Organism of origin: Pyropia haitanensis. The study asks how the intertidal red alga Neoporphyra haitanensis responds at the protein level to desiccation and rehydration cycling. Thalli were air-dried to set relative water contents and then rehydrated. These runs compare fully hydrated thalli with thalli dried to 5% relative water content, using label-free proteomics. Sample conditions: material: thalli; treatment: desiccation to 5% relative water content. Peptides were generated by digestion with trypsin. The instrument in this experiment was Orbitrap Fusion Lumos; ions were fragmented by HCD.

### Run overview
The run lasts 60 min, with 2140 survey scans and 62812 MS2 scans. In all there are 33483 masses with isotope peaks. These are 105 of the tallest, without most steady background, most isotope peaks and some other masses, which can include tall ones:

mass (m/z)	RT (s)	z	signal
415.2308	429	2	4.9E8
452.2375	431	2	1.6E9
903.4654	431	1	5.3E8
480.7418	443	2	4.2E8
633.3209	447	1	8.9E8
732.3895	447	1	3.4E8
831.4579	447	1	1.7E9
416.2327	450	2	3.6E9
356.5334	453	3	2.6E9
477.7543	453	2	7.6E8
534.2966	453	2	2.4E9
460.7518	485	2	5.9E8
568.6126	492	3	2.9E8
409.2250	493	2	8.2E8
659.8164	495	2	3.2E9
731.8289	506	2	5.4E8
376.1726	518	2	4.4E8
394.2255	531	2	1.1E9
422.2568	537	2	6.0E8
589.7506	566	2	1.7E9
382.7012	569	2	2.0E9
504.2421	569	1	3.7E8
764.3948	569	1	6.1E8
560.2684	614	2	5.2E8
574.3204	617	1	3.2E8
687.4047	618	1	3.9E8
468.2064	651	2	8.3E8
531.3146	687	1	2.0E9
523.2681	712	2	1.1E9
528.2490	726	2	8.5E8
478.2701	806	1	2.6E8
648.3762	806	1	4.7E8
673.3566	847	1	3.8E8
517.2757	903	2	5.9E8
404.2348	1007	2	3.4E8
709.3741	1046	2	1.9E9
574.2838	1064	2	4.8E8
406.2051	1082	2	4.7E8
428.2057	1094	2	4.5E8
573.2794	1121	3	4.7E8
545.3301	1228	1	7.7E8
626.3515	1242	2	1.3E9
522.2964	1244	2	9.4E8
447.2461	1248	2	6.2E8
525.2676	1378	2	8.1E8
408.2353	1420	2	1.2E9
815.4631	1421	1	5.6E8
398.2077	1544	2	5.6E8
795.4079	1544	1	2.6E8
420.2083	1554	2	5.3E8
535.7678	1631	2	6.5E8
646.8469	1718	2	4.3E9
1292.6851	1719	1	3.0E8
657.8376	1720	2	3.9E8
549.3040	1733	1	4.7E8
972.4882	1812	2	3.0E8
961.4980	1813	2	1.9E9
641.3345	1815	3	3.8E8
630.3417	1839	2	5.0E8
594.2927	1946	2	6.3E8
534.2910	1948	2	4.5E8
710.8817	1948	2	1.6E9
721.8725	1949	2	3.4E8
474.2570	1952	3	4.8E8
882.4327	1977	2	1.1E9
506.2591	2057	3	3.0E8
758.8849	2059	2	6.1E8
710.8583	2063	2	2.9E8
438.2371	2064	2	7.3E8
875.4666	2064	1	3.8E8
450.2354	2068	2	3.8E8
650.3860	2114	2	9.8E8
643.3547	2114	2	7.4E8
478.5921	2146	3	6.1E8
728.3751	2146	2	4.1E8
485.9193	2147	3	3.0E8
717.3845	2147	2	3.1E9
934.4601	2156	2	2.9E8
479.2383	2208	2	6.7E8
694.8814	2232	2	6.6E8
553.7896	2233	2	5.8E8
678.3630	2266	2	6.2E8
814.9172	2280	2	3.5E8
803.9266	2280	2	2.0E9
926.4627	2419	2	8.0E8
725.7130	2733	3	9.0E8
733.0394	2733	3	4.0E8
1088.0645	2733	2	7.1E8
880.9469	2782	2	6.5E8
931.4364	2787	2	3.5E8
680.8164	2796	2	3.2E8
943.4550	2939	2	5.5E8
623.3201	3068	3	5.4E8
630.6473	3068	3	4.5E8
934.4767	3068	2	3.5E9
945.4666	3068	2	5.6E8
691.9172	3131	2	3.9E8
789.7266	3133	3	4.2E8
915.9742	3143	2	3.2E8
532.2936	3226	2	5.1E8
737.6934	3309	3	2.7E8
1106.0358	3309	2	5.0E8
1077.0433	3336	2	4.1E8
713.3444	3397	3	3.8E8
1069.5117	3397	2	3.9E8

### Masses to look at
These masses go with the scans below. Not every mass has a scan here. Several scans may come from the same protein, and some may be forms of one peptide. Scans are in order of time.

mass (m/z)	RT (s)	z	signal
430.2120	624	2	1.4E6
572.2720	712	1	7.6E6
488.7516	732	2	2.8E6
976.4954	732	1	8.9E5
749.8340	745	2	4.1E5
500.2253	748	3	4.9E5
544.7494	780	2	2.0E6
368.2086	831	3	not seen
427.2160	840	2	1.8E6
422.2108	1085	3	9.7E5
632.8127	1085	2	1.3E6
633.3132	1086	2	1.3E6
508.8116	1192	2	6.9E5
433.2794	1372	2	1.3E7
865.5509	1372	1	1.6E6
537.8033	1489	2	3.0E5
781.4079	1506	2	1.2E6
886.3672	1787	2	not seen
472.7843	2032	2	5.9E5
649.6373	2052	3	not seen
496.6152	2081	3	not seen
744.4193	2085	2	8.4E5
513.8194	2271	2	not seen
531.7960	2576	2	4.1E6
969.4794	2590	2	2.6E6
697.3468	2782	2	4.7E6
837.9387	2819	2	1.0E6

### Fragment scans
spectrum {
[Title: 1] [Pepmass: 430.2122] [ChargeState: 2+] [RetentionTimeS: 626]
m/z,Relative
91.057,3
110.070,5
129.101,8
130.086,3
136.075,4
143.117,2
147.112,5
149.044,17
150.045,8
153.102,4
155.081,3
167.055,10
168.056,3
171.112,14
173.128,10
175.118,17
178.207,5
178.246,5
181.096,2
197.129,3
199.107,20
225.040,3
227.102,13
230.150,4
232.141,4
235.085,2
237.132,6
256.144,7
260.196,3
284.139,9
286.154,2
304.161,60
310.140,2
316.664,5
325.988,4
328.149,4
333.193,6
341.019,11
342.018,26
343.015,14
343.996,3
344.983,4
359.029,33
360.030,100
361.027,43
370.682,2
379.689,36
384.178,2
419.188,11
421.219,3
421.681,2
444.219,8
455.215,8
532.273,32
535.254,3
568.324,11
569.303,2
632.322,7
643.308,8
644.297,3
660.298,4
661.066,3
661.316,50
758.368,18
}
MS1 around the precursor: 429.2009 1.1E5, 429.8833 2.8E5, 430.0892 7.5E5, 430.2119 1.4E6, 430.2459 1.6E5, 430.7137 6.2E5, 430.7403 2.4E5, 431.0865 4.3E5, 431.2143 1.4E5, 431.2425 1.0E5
Leading candidate: TPELDER
Confidence: 0.99
Protein: Uncharacterized protein (I4F81_000713, A0ACC3BJF5, Pyropia yezoensis)
Fragment matches: 304.16 y2, 661.32 y5, 379.69 y6++, 532.27 y4, 199.11 b2, 758.37 y6, 175.12 y1, 171.11 a2, 419.19 y3, 643.31 y5-H2O, 455.22 int(PELD), 328.15 b3, 370.68 y6-H2O++, 181.10 b2-H2O, 310.14 b3-H2O, 286.15 y2-H2O

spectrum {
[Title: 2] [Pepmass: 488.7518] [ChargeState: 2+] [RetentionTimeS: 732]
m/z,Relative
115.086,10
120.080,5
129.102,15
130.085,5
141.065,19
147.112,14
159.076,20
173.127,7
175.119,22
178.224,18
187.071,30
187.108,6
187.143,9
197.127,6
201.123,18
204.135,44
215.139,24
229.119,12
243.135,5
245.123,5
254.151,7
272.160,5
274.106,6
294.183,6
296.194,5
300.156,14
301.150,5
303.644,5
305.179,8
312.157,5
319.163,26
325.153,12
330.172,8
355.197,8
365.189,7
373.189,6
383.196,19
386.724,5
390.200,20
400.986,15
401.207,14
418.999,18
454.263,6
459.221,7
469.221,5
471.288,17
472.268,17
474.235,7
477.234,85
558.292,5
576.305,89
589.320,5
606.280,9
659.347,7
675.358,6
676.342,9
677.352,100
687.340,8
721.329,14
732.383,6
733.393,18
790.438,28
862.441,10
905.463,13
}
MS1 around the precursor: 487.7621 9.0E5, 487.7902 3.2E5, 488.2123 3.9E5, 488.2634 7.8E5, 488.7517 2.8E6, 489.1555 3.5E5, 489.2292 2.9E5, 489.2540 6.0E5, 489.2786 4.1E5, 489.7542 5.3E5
Leading candidate: ADLTVSADGK
Confidence: 0.99
Protein: Uncharacterized protein (I4F81_005531, A0ACC3BYE9, Pyropia yezoensis)
Fragment matches: 677.35 y7, 576.31 y6, 477.23 y5, 204.14 y2, 187.07 b2, 790.44 y8, 319.16 y3, 215.14 int(LT), 159.08 a2, 390.20 y4, 383.20 b4-H2O, 201.12 int(TV), 129.10 y1-H2O, 147.11 y1, 401.21 b4, 300.16 b3, 905.46 y9, 229.12 int(DL), 187.14 int(LT-CO), 330.17 y7-H2O++, 459.22 y5-H2O, 659.35 y7-H2O, 187.11 y2-NH3, 274.11 int(SAD), 272.16 a3, 558.29 y6-H2O, 130.09 y1-NH3, 301.15 y3-H2O

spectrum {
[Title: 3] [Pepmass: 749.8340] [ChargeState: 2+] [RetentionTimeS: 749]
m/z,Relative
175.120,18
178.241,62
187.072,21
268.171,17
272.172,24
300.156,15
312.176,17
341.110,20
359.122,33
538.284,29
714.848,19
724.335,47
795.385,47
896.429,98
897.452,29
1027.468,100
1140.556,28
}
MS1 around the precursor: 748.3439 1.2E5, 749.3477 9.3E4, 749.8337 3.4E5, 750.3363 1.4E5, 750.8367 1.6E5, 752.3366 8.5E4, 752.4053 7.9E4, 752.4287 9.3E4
Leading candidate: GDGEIMTAGEPEHR
Confidence: 0.99
Protein: Uncharacterized protein (I4F81_011886, A0ACC3CHN7, Pyropia yezoensis)
Fragment matches: 1027.47 y9, 896.43 y8, 795.39 y7, 724.34 y6, 359.12 b4, 538.28 y4, 1140.56 y10, 187.07 int(GE), 341.11 b4-H2O, 175.12 y1, 312.18 y2, 300.16 int(GEI)

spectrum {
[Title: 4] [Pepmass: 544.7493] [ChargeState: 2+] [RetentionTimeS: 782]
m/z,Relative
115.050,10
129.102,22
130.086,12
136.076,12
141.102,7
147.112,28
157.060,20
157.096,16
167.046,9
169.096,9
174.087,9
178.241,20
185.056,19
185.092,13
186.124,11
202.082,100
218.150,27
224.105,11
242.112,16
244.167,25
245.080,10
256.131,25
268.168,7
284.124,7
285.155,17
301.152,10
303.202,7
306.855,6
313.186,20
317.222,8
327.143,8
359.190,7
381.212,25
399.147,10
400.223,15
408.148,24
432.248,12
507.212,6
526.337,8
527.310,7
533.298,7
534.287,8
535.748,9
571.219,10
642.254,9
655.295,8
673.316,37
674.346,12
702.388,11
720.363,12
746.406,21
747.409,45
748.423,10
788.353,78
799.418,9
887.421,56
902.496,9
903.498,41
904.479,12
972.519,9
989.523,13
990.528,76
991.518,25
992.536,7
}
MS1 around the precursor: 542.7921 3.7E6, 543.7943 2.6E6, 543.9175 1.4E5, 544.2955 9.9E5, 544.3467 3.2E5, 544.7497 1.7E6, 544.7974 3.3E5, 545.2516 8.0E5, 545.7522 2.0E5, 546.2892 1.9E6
Leading candidate: SNVDEYYAK
Confidence: 0.99
Protein: Uncharacterized protein (I4F81_010276, A0ACC3CCQ3, Pyropia yezoensis)
Fragment matches: 202.08 b2, 788.35 y6, 887.42 y7, 673.32 y5, 147.11 y1, 218.15 y2, 381.21 y3, 129.10 y1-H2O, 185.06 b2-NH3, 136.08 imm(Y), 130.09 y1-NH3, 399.15 b4-NH3, 301.15 b3, 535.75 precursor-H2O++, 174.09 a2, 284.12 b3-NH3

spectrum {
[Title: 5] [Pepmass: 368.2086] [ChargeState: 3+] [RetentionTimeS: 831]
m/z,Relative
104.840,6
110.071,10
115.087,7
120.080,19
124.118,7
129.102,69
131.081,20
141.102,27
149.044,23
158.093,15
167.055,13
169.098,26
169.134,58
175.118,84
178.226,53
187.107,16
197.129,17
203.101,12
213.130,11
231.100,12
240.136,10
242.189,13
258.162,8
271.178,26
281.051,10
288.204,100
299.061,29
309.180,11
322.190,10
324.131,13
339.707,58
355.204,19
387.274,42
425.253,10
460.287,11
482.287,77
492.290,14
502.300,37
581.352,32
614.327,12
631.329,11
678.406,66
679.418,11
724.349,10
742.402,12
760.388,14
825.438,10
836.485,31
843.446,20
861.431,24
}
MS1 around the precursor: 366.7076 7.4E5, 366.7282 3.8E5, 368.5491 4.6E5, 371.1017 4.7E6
Leading candidate: LKTEEDVLR
Confidence: 0.99
Protein: Uncharacterized protein (I4F81_009052, A0ACC3C8C6, Pyropia yezoensis)
Fragment matches: 288.20 y2, 175.12 y1, 387.27 y3, 502.30 y4, 271.18 y2-NH3, 861.43 y7, 158.09 y1-NH3, 760.39 y6, 242.19 b2, 631.33 y5

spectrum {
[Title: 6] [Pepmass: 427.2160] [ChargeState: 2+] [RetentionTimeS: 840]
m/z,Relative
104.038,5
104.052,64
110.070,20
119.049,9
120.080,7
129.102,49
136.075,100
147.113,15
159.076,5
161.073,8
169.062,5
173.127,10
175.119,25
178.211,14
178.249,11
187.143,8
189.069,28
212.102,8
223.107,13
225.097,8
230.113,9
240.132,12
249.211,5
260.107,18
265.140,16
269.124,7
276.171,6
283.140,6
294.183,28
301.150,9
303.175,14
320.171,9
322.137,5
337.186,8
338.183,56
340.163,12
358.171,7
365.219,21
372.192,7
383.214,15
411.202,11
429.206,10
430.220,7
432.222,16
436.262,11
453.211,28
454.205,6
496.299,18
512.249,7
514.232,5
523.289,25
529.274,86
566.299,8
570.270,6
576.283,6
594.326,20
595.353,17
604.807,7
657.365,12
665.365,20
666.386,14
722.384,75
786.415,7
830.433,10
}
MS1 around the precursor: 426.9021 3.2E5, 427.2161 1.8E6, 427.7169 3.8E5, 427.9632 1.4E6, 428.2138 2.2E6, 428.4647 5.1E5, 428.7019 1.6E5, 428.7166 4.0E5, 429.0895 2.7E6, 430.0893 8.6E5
Leading candidate: MGAASAAFK
Confidence: 0.99
Protein: Uncharacterized protein (I4F81_000713, A0ACC3BJF5, Pyropia yezoensis)
Fragment matches: 722.38 y8, 104.05 imm(M), 129.10 y1-H2O, 294.18 y2, 189.07 b2, 523.29 y5, 365.22 y3, 594.33 y6, 665.37 y7, 260.11 b3, 147.11 y1, 436.26 y4, 230.11 int(AAS), 301.15 int(AASA), 212.10 int(AAS-H2O), 161.07 a2, 120.08 imm(F), 276.17 y2-H2O
Likely interfering peptide: YSLHSYATEKPEGAR/4 at m/z 427.96, with 175.12 y1, 432.22 y4, 529.27 y5, 657.37 y6, 786.42 y7

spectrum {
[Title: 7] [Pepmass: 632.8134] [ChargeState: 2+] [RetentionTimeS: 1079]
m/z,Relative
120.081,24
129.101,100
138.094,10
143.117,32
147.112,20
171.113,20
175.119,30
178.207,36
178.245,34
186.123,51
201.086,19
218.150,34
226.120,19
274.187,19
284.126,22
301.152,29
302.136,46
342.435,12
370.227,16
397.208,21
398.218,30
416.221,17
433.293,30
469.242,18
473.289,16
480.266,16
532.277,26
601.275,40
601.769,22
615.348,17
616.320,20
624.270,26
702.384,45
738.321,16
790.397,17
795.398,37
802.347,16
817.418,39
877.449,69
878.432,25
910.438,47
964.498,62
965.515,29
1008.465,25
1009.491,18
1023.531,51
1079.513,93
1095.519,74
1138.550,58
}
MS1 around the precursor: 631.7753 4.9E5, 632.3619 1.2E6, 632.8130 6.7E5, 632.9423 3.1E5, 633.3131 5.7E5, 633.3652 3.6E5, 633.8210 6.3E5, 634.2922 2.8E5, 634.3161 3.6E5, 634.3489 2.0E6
Leading candidate: GKDFDAVEEVR
Confidence: 0.95
Protein: Uncharacterized protein (I4F81_009052, A0ACC3C8C6, Pyropia yezoensis)
Fragment matches: 1079.51 y9, 964.50 y8, 186.12 b2, 702.38 y6, 817.42 y7, 175.12 y1, 301.15 b3, 532.28 y4, 120.08 imm(F), 284.13 b3-NH3, 274.19 y2

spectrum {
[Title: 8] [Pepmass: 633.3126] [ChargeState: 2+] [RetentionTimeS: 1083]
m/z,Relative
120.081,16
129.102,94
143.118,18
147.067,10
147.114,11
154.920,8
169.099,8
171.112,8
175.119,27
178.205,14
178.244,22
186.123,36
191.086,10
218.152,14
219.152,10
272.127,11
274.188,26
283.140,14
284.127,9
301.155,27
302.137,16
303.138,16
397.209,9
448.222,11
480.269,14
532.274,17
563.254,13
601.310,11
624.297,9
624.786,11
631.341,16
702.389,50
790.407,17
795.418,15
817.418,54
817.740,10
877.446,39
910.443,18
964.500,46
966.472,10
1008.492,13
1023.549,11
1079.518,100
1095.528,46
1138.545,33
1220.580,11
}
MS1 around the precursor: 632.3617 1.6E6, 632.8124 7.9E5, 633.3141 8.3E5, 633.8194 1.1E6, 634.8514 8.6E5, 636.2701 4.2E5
Leading candidate: GKDFDAVEEVR isolated at M+1
Confidence: 0.99
Protein: Uncharacterized protein (I4F81_009052, A0ACC3C8C6, Pyropia yezoensis)
Fragment matches: 1079.52 y9, 817.42 y7, 702.39 y6, 186.12 b2, 301.16 b3, 175.12 y1, 274.19 y2, 143.12 int(AV-CO), 532.27 y4, 120.08 imm(F), 631.34 y5, 283.14 b3-H2O, 563.25 b5, 448.22 b4, 284.13 b3-NH3, 624.30 precursor-NH3++, 169.10 b2-NH3, 171.11 int(AV)

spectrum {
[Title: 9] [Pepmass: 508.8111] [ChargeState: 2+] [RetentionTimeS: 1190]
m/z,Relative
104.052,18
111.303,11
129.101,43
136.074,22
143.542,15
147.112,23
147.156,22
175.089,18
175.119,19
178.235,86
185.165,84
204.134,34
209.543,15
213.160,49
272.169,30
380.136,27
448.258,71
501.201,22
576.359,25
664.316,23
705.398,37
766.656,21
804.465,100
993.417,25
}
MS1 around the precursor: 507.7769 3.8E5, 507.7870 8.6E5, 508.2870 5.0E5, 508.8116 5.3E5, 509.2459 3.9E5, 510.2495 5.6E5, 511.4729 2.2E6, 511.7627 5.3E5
Leading candidate: LVVEKPFGK
Confidence: 0.99
Protein: Uncharacterized protein (I4F81_012214, A0ACC3CIV5, Pyropia yezoensis)
Fragment matches: 804.47 y7, 185.17 a2, 448.26 y4, 213.16 b2, 129.10 y1-H2O, 705.40 y6, 204.13 y2, 576.36 y5, 147.11 y1

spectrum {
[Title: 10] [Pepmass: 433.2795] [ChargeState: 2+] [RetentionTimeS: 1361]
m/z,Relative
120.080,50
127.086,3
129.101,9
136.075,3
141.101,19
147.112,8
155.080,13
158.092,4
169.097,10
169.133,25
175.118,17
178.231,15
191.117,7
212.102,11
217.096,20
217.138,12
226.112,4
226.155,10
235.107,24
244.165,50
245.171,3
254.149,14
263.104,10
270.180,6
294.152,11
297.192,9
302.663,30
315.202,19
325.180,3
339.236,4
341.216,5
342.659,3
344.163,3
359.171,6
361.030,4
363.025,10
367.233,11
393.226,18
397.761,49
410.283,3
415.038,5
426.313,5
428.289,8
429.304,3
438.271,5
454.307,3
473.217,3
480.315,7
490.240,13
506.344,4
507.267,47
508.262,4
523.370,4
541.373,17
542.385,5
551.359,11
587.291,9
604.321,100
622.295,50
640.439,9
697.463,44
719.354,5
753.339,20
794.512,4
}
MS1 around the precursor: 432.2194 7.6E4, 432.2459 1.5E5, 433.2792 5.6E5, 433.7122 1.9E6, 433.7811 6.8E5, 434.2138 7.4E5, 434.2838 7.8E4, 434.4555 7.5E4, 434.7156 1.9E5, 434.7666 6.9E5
Leading candidate: APGVLIAPK
Confidence: 0.99
Protein: Uncharacterized protein (I4F81_002335, A0ACC3BP38, Pyropia yezoensis)
Fragment matches: 244.17 y2, 397.76 y8++, 697.46 y7, 141.10 a2, 315.20 y3, 541.37 y5, 254.15 int(PGV), 367.23 int(PGVL), 551.36 b6, 169.10 b2, 226.16 y2-H2O, 640.44 y6, 297.19 y3-H2O, 129.10 y1-H2O, 147.11 y1, 428.29 y4, 480.32 int(PGVLI), 270.18 int(GVL), 438.27 b5, 794.51 y8

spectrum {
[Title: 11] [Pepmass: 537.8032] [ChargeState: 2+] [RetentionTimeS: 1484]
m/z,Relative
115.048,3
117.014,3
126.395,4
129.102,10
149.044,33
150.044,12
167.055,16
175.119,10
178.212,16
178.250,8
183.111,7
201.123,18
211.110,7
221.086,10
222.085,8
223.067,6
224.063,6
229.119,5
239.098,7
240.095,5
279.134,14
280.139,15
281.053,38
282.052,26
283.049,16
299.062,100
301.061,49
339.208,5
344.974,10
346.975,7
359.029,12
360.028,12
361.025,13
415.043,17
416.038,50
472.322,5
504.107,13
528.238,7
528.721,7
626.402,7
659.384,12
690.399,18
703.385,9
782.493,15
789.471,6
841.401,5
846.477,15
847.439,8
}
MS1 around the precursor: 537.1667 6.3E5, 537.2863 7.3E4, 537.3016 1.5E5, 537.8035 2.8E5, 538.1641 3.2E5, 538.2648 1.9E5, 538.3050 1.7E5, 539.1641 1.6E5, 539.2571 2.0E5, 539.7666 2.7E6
Leading candidate: EVGVAM[Oxidation]VVVR
Confidence: 0.85
Protein: Uncharacterized protein (I4F81_011886, A0ACC3CHN7, Pyropia yezoensis)
Fragment matches: 690.40 y6, 201.12 a2, 782.49 y8-CH4SO, 846.48 y8, 175.12 y1, 626.40 y6-CH4SO, 211.11 b2-H2O, 789.47 y7, 229.12 b2, 472.32 y4

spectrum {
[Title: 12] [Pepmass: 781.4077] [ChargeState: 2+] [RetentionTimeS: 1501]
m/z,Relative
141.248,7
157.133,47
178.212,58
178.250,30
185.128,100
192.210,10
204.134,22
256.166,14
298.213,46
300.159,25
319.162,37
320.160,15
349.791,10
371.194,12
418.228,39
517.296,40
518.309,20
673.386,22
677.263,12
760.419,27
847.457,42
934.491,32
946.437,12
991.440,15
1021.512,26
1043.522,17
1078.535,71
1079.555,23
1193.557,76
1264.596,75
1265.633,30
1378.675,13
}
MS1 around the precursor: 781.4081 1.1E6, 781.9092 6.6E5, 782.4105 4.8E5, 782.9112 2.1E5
Leading candidate: IALADGSSSSGVVVDGK
Confidence: 0.99
Protein: Uncharacterized protein (I4F81_000713, A0ACC3BJF5, Pyropia yezoensis)
Fragment matches: 185.13 b2, 1193.56 y13, 1264.60 y14, 1078.54 y12, 157.13 a2, 298.21 b3, 847.46 y9, 517.30 y5, 418.23 y4, 319.16 y3, 934.49 y10, 760.42 y8, 1021.51 y11, 673.39 y7, 204.13 y2, 256.17 int(ALA), 946.44 b11, 371.19 int(ALAD)

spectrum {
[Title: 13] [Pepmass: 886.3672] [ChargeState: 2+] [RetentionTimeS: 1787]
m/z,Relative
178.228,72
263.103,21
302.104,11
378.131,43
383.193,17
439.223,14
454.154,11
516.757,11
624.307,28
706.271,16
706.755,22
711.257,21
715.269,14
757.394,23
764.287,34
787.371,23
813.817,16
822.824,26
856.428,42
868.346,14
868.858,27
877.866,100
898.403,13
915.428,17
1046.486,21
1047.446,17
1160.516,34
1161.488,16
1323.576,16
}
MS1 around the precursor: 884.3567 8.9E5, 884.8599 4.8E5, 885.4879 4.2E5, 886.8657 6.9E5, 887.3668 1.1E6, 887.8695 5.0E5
Leading candidate: FDDAYNMQYGQYEK
Confidence: 0.99
Protein: Uncharacterized protein (I4F81_003617, A0ACC3BTY9, Pyropia yezoensis)
Fragment matches: 877.87 precursor-NH3++, 378.13 b3, 1160.52 y9, 624.31 y5, 787.37 y6, 263.10 b2, 915.43 y7, 1323.58 y10, 439.22 y3, 898.40 y7-NH3, 302.10 int(DDA)

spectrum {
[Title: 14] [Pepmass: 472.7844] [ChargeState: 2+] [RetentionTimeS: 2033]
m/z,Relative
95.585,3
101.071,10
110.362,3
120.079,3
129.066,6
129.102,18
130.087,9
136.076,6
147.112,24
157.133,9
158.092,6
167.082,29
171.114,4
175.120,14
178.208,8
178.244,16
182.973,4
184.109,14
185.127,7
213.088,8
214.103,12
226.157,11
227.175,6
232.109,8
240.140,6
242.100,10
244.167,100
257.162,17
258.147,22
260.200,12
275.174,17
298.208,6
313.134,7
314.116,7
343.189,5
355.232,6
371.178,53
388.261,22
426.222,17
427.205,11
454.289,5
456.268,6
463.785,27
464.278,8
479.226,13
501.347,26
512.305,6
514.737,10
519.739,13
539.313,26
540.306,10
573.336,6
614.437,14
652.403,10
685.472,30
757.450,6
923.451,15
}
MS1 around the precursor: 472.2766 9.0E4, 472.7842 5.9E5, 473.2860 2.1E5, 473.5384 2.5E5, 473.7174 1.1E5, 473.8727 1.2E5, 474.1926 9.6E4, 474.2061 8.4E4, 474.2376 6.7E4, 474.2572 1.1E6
Leading candidate: QMALLLQK
Confidence: 0.95
Protein: Uncharacterized protein (I4F81_000713, A0ACC3BJF5, Pyropia yezoensis)
Fragment matches: 685.47 y6, 463.79 precursor-H2O++, 539.31 b5-H2O, 501.35 y4, 147.11 y1, 258.15 y2-NH3, 388.26 y3, 129.10 y1-H2O, 426.22 b4-H2O, 257.16 y2-H2O, 275.17 y2, 614.44 y5, 427.21 b4-NH3, 101.07 a1, 652.40 b6-H2O, 242.10 b2-H2O, 130.09 y1-NH3, 464.28 precursor-NH3++, 314.12 b3-NH3, 313.13 b3-H2O

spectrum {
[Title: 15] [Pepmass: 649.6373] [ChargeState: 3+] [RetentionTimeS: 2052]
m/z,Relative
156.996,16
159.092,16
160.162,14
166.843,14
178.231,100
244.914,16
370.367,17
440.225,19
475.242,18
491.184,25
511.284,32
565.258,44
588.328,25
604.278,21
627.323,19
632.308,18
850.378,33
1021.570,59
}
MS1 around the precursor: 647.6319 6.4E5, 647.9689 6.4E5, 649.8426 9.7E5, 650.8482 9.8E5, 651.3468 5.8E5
Leading candidate: no peptide assigned

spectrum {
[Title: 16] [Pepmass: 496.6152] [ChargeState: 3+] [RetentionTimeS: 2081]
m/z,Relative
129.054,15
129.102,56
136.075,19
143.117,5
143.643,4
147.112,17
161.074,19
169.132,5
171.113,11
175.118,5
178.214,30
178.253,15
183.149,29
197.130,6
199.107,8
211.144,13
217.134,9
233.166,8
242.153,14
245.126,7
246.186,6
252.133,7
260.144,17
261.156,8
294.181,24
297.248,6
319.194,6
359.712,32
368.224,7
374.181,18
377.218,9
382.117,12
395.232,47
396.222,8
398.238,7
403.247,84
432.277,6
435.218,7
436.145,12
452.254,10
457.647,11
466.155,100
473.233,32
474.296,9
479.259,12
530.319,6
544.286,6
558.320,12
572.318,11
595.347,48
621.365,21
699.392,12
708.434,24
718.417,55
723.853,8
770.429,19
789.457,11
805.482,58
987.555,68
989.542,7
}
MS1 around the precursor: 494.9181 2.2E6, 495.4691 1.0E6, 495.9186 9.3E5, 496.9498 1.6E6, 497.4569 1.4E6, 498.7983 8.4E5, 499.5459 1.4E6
Leading candidate: AGIMKPTAPFEVVK
Confidence: 0.99
Protein: Uncharacterized protein (I4F81_011886, A0ACC3CHN7, Pyropia yezoensis)
Fragment matches: 987.56 y9, 129.10 y1-H2O, 718.42 y6, 395.23 y7++, 359.71 y6++, 621.37 y5, 770.43 b8, 147.11 y1, 242.15 b3, 699.39 b7, 789.46 y7, 474.30 y4, 246.19 y2

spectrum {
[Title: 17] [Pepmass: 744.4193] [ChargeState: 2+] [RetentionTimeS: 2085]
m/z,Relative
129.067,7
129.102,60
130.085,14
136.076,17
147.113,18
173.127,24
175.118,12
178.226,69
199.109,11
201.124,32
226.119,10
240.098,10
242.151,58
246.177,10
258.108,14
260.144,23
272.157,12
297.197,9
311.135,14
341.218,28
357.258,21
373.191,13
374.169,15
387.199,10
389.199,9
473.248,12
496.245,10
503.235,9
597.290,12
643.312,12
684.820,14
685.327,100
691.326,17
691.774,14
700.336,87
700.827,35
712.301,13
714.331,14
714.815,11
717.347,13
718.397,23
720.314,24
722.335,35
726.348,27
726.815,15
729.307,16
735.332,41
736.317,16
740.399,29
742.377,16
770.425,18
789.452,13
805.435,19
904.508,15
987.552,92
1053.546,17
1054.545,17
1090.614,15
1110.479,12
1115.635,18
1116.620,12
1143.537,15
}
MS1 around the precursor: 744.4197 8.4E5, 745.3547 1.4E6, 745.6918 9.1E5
Same neutral mass as scan 16, in a different charge state and at about the same time. Recurring here: scan 16's b3, b8, y1, y7 and y9.
Leading candidate: AGIMKPTAPFEVVK
Confidence: 0.99
Protein: Uncharacterized protein (I4F81_011886, A0ACC3CHN7, Pyropia yezoensis)
Fragment matches: 987.55 y9, 129.10 y1-H2O, 242.15 b3, 147.11 y1, 1115.64 y10, 770.43 b8, 130.09 y1-NH3, 789.45 y7, 373.19 b4, 129.07 b2

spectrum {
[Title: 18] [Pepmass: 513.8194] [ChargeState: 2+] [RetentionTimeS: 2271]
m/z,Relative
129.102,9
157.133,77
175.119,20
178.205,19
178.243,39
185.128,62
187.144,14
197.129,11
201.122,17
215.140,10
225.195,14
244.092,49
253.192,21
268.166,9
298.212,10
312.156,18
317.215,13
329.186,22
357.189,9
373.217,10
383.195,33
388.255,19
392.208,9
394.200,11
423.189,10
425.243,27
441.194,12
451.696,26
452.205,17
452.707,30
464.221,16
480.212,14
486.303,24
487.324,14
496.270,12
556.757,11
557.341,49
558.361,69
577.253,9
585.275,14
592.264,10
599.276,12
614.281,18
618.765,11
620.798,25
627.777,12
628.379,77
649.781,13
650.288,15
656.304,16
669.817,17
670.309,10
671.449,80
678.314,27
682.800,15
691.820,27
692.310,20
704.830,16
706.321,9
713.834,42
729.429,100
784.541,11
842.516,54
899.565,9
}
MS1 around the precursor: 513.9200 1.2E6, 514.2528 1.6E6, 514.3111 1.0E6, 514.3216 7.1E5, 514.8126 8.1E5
Leading candidate: ALLTAALTPR
Confidence: 0.99
Protein: Uncharacterized protein (I4F81_000713, A0ACC3BJF5, Pyropia yezoensis)
Fragment matches: 729.43 y7, 157.13 a2, 628.38 y6, 185.13 b2, 842.52 y8, 557.34 y5, 486.30 y4, 175.12 y1, 298.21 b3, 373.22 y3

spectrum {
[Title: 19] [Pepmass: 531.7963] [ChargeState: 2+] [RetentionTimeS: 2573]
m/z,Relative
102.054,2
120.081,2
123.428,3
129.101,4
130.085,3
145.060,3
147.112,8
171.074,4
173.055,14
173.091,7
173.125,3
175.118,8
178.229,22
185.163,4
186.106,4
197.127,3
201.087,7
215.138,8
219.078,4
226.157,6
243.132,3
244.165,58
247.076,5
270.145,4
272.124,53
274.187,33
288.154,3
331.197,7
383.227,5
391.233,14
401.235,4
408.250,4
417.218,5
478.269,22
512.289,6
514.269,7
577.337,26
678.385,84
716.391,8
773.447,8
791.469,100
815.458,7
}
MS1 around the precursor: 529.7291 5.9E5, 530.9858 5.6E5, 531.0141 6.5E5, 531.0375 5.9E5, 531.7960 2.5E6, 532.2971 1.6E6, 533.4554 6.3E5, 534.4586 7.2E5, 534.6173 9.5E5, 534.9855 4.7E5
Leading candidate: DGVLTVSFPK
Confidence: 0.99
Protein: Uncharacterized protein (I4F81_005531, A0ACC3BYE9, Pyropia yezoensis)
Fragment matches: 791.47 y7, 678.39 y6, 244.17 y2, 272.12 b3, 577.34 y5, 478.27 y4, 173.06 b2, 391.23 y3, 773.45 y7-H2O, 147.11 y1, 215.14 int(LT), 226.16 y2-H2O, 129.10 y1-H2O, 270.15 int(TVS-H2O), 130.09 y1-NH3, 288.15 int(TVS), 145.06 a2, 197.13 int(LT-H2O), 120.08 imm(F)

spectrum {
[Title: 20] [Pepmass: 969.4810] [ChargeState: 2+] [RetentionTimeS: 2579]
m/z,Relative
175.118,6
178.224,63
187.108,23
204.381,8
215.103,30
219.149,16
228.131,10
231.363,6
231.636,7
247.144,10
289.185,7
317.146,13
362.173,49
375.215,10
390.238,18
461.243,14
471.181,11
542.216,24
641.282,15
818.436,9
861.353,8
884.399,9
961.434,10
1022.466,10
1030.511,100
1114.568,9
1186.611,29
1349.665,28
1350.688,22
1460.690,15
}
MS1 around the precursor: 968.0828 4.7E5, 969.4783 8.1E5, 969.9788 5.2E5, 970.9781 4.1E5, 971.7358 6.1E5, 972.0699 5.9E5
Leading candidate: DVFVQYGVPDEEAVTAAK
Confidence: 0.99
Protein: Uncharacterized protein (I4F81_011886, A0ACC3CHN7, Pyropia yezoensis)
Fragment matches: 1030.51 y10, 362.17 b3, 215.10 b2, 1186.61 y12, 1349.67 y13, 542.22 int(PDEEA), 187.11 a2, 390.24 y4, 219.15 int(VF-CO), 1460.69 y14-NH3, 641.28 int(PDEEAV), 461.24 b4, 247.14 int(VF), 818.44 y8, 289.19 y3

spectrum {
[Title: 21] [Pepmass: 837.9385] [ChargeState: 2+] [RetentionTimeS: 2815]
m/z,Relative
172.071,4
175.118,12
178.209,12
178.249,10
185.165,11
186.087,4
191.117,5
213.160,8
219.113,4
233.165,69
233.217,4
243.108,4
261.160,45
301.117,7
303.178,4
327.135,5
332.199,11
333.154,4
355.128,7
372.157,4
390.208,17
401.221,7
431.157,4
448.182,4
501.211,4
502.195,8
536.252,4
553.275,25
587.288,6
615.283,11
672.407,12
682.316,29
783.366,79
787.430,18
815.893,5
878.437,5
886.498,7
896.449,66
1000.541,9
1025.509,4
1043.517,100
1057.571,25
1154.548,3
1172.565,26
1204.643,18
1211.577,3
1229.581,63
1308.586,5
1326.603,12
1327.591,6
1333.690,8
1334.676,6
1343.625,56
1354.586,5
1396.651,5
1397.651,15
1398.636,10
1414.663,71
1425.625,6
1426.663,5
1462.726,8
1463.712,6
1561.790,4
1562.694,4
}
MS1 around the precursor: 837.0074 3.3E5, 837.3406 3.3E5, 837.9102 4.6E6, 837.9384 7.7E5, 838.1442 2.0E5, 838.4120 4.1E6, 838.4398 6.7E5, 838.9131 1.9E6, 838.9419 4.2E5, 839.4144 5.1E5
Leading candidate: LVEEFGNVDAAIIER
Confidence: 0.90
Protein: Uncharacterized protein (I4F81_000713, A0ACC3BJF5, Pyropia yezoensis)
Fragment matches: 1057.57 y10, 1204.64 y11, 787.43 y7, 672.41 y6, 175.12 y1, 185.17 a2, 1000.54 y9, 1462.73 y13, 213.16 b2, 1333.69 y12, 886.50 y8, 1561.79 y14
Likely interfering peptide: LFANGEFLTEYSGAR/2 at m/z 837.91, with 261.16 b2, 303.18 y3, 332.20 b3, 390.21 y4, 553.28 y5, 682.32 y6, 783.37 y7, 896.45 y8, 1043.52 y9, 1172.57 y10, 1229.58 y11, 1343.63 y12, 1414.66 y13

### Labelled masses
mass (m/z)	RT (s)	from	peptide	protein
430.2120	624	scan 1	TPELDER	Uncharacterized protein (A0ACC3BJF5)
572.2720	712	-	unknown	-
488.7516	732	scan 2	ADLTVSADGK	Uncharacterized protein (A0ACC3BYE9)
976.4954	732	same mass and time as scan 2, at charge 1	ADLTVSADGK	Uncharacterized protein (A0ACC3BYE9)
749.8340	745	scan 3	GDGEIMTAGEPEHR	Uncharacterized protein (A0ACC3CHN7)
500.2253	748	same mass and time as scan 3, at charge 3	GDGEIMTAGEPEHR	Uncharacterized protein (A0ACC3CHN7)
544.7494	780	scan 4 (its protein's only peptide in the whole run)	SNVDEYYAK	Uncharacterized protein (A0ACC3CCQ3) (rests on one peptide)
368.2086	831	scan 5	LKTEEDVLR	Uncharacterized protein (A0ACC3C8C6)
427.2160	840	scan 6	MGAASAAFK	Uncharacterized protein (A0ACC3BJF5)
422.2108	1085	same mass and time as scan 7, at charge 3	GKDFDAVEEVR	Uncharacterized protein (A0ACC3C8C6)
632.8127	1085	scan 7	GKDFDAVEEVR	Uncharacterized protein (A0ACC3C8C6)
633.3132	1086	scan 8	GKDFDAVEEVR isolated at M+1	Uncharacterized protein (A0ACC3C8C6)
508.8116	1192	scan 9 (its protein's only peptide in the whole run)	LVVEKPFGK	Uncharacterized protein (A0ACC3CIV5) (rests on one peptide)
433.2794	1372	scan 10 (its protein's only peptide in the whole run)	APGVLIAPK	Uncharacterized protein (A0ACC3BP38) (rests on one peptide)
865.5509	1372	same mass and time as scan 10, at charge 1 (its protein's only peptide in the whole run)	APGVLIAPK	Uncharacterized protein (A0ACC3BP38) (rests on one peptide)
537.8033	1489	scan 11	EVGVAM[Oxidation]VVVR	Uncharacterized protein (A0ACC3CHN7)
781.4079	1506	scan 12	IALADGSSSSGVVVDGK	Uncharacterized protein (A0ACC3BJF5)
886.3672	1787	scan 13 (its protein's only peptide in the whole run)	FDDAYNMQYGQYEK	Uncharacterized protein (A0ACC3BTY9) (rests on one peptide)
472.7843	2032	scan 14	QMALLLQK	Uncharacterized protein (A0ACC3BJF5)
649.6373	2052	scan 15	unknown	-
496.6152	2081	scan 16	AGIMKPTAPFEVVK	Uncharacterized protein (A0ACC3CHN7)
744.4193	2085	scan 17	AGIMKPTAPFEVVK	Uncharacterized protein (A0ACC3CHN7)
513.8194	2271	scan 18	ALLTAALTPR	Uncharacterized protein (A0ACC3BJF5)
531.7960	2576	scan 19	DGVLTVSFPK	Uncharacterized protein (A0ACC3BYE9)
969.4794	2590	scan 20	DVFVQYGVPDEEAVTAAK	Uncharacterized protein (A0ACC3CHN7)
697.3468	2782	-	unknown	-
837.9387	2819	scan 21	LVEEFGNVDAAIIER	Uncharacterized protein (A0ACC3BJF5)

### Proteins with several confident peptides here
- Scans 1, 6, 12, 14, 18 and 21: 6 peptides of Uncharacterized protein (I4F81_000713, A0ACC3BJF5, Pyropia yezoensis). These scans cover residues 221-229, 243-250, 308-314, 316-325, 328-344 and 353-367 of its 441 residues.
- Scans 2 and 19: 2 peptides of Uncharacterized protein (I4F81_005531, A0ACC3BYE9, Pyropia yezoensis). These scans cover residues 136-145 and 217-226 of its 246 residues.
- Scans 3, 11, 16, 17 and 20: 4 peptides of Uncharacterized protein (I4F81_011886, A0ACC3CHN7, Pyropia yezoensis). These scans cover residues 110-127, 155-168, 200-209 and 413-426 of its 467 residues.
- Scans 5, 7 and 8: 2 peptides of Uncharacterized protein (I4F81_009052, A0ACC3C8C6, Pyropia yezoensis). These scans cover residues 538-546 and 559-569 of its 577 residues.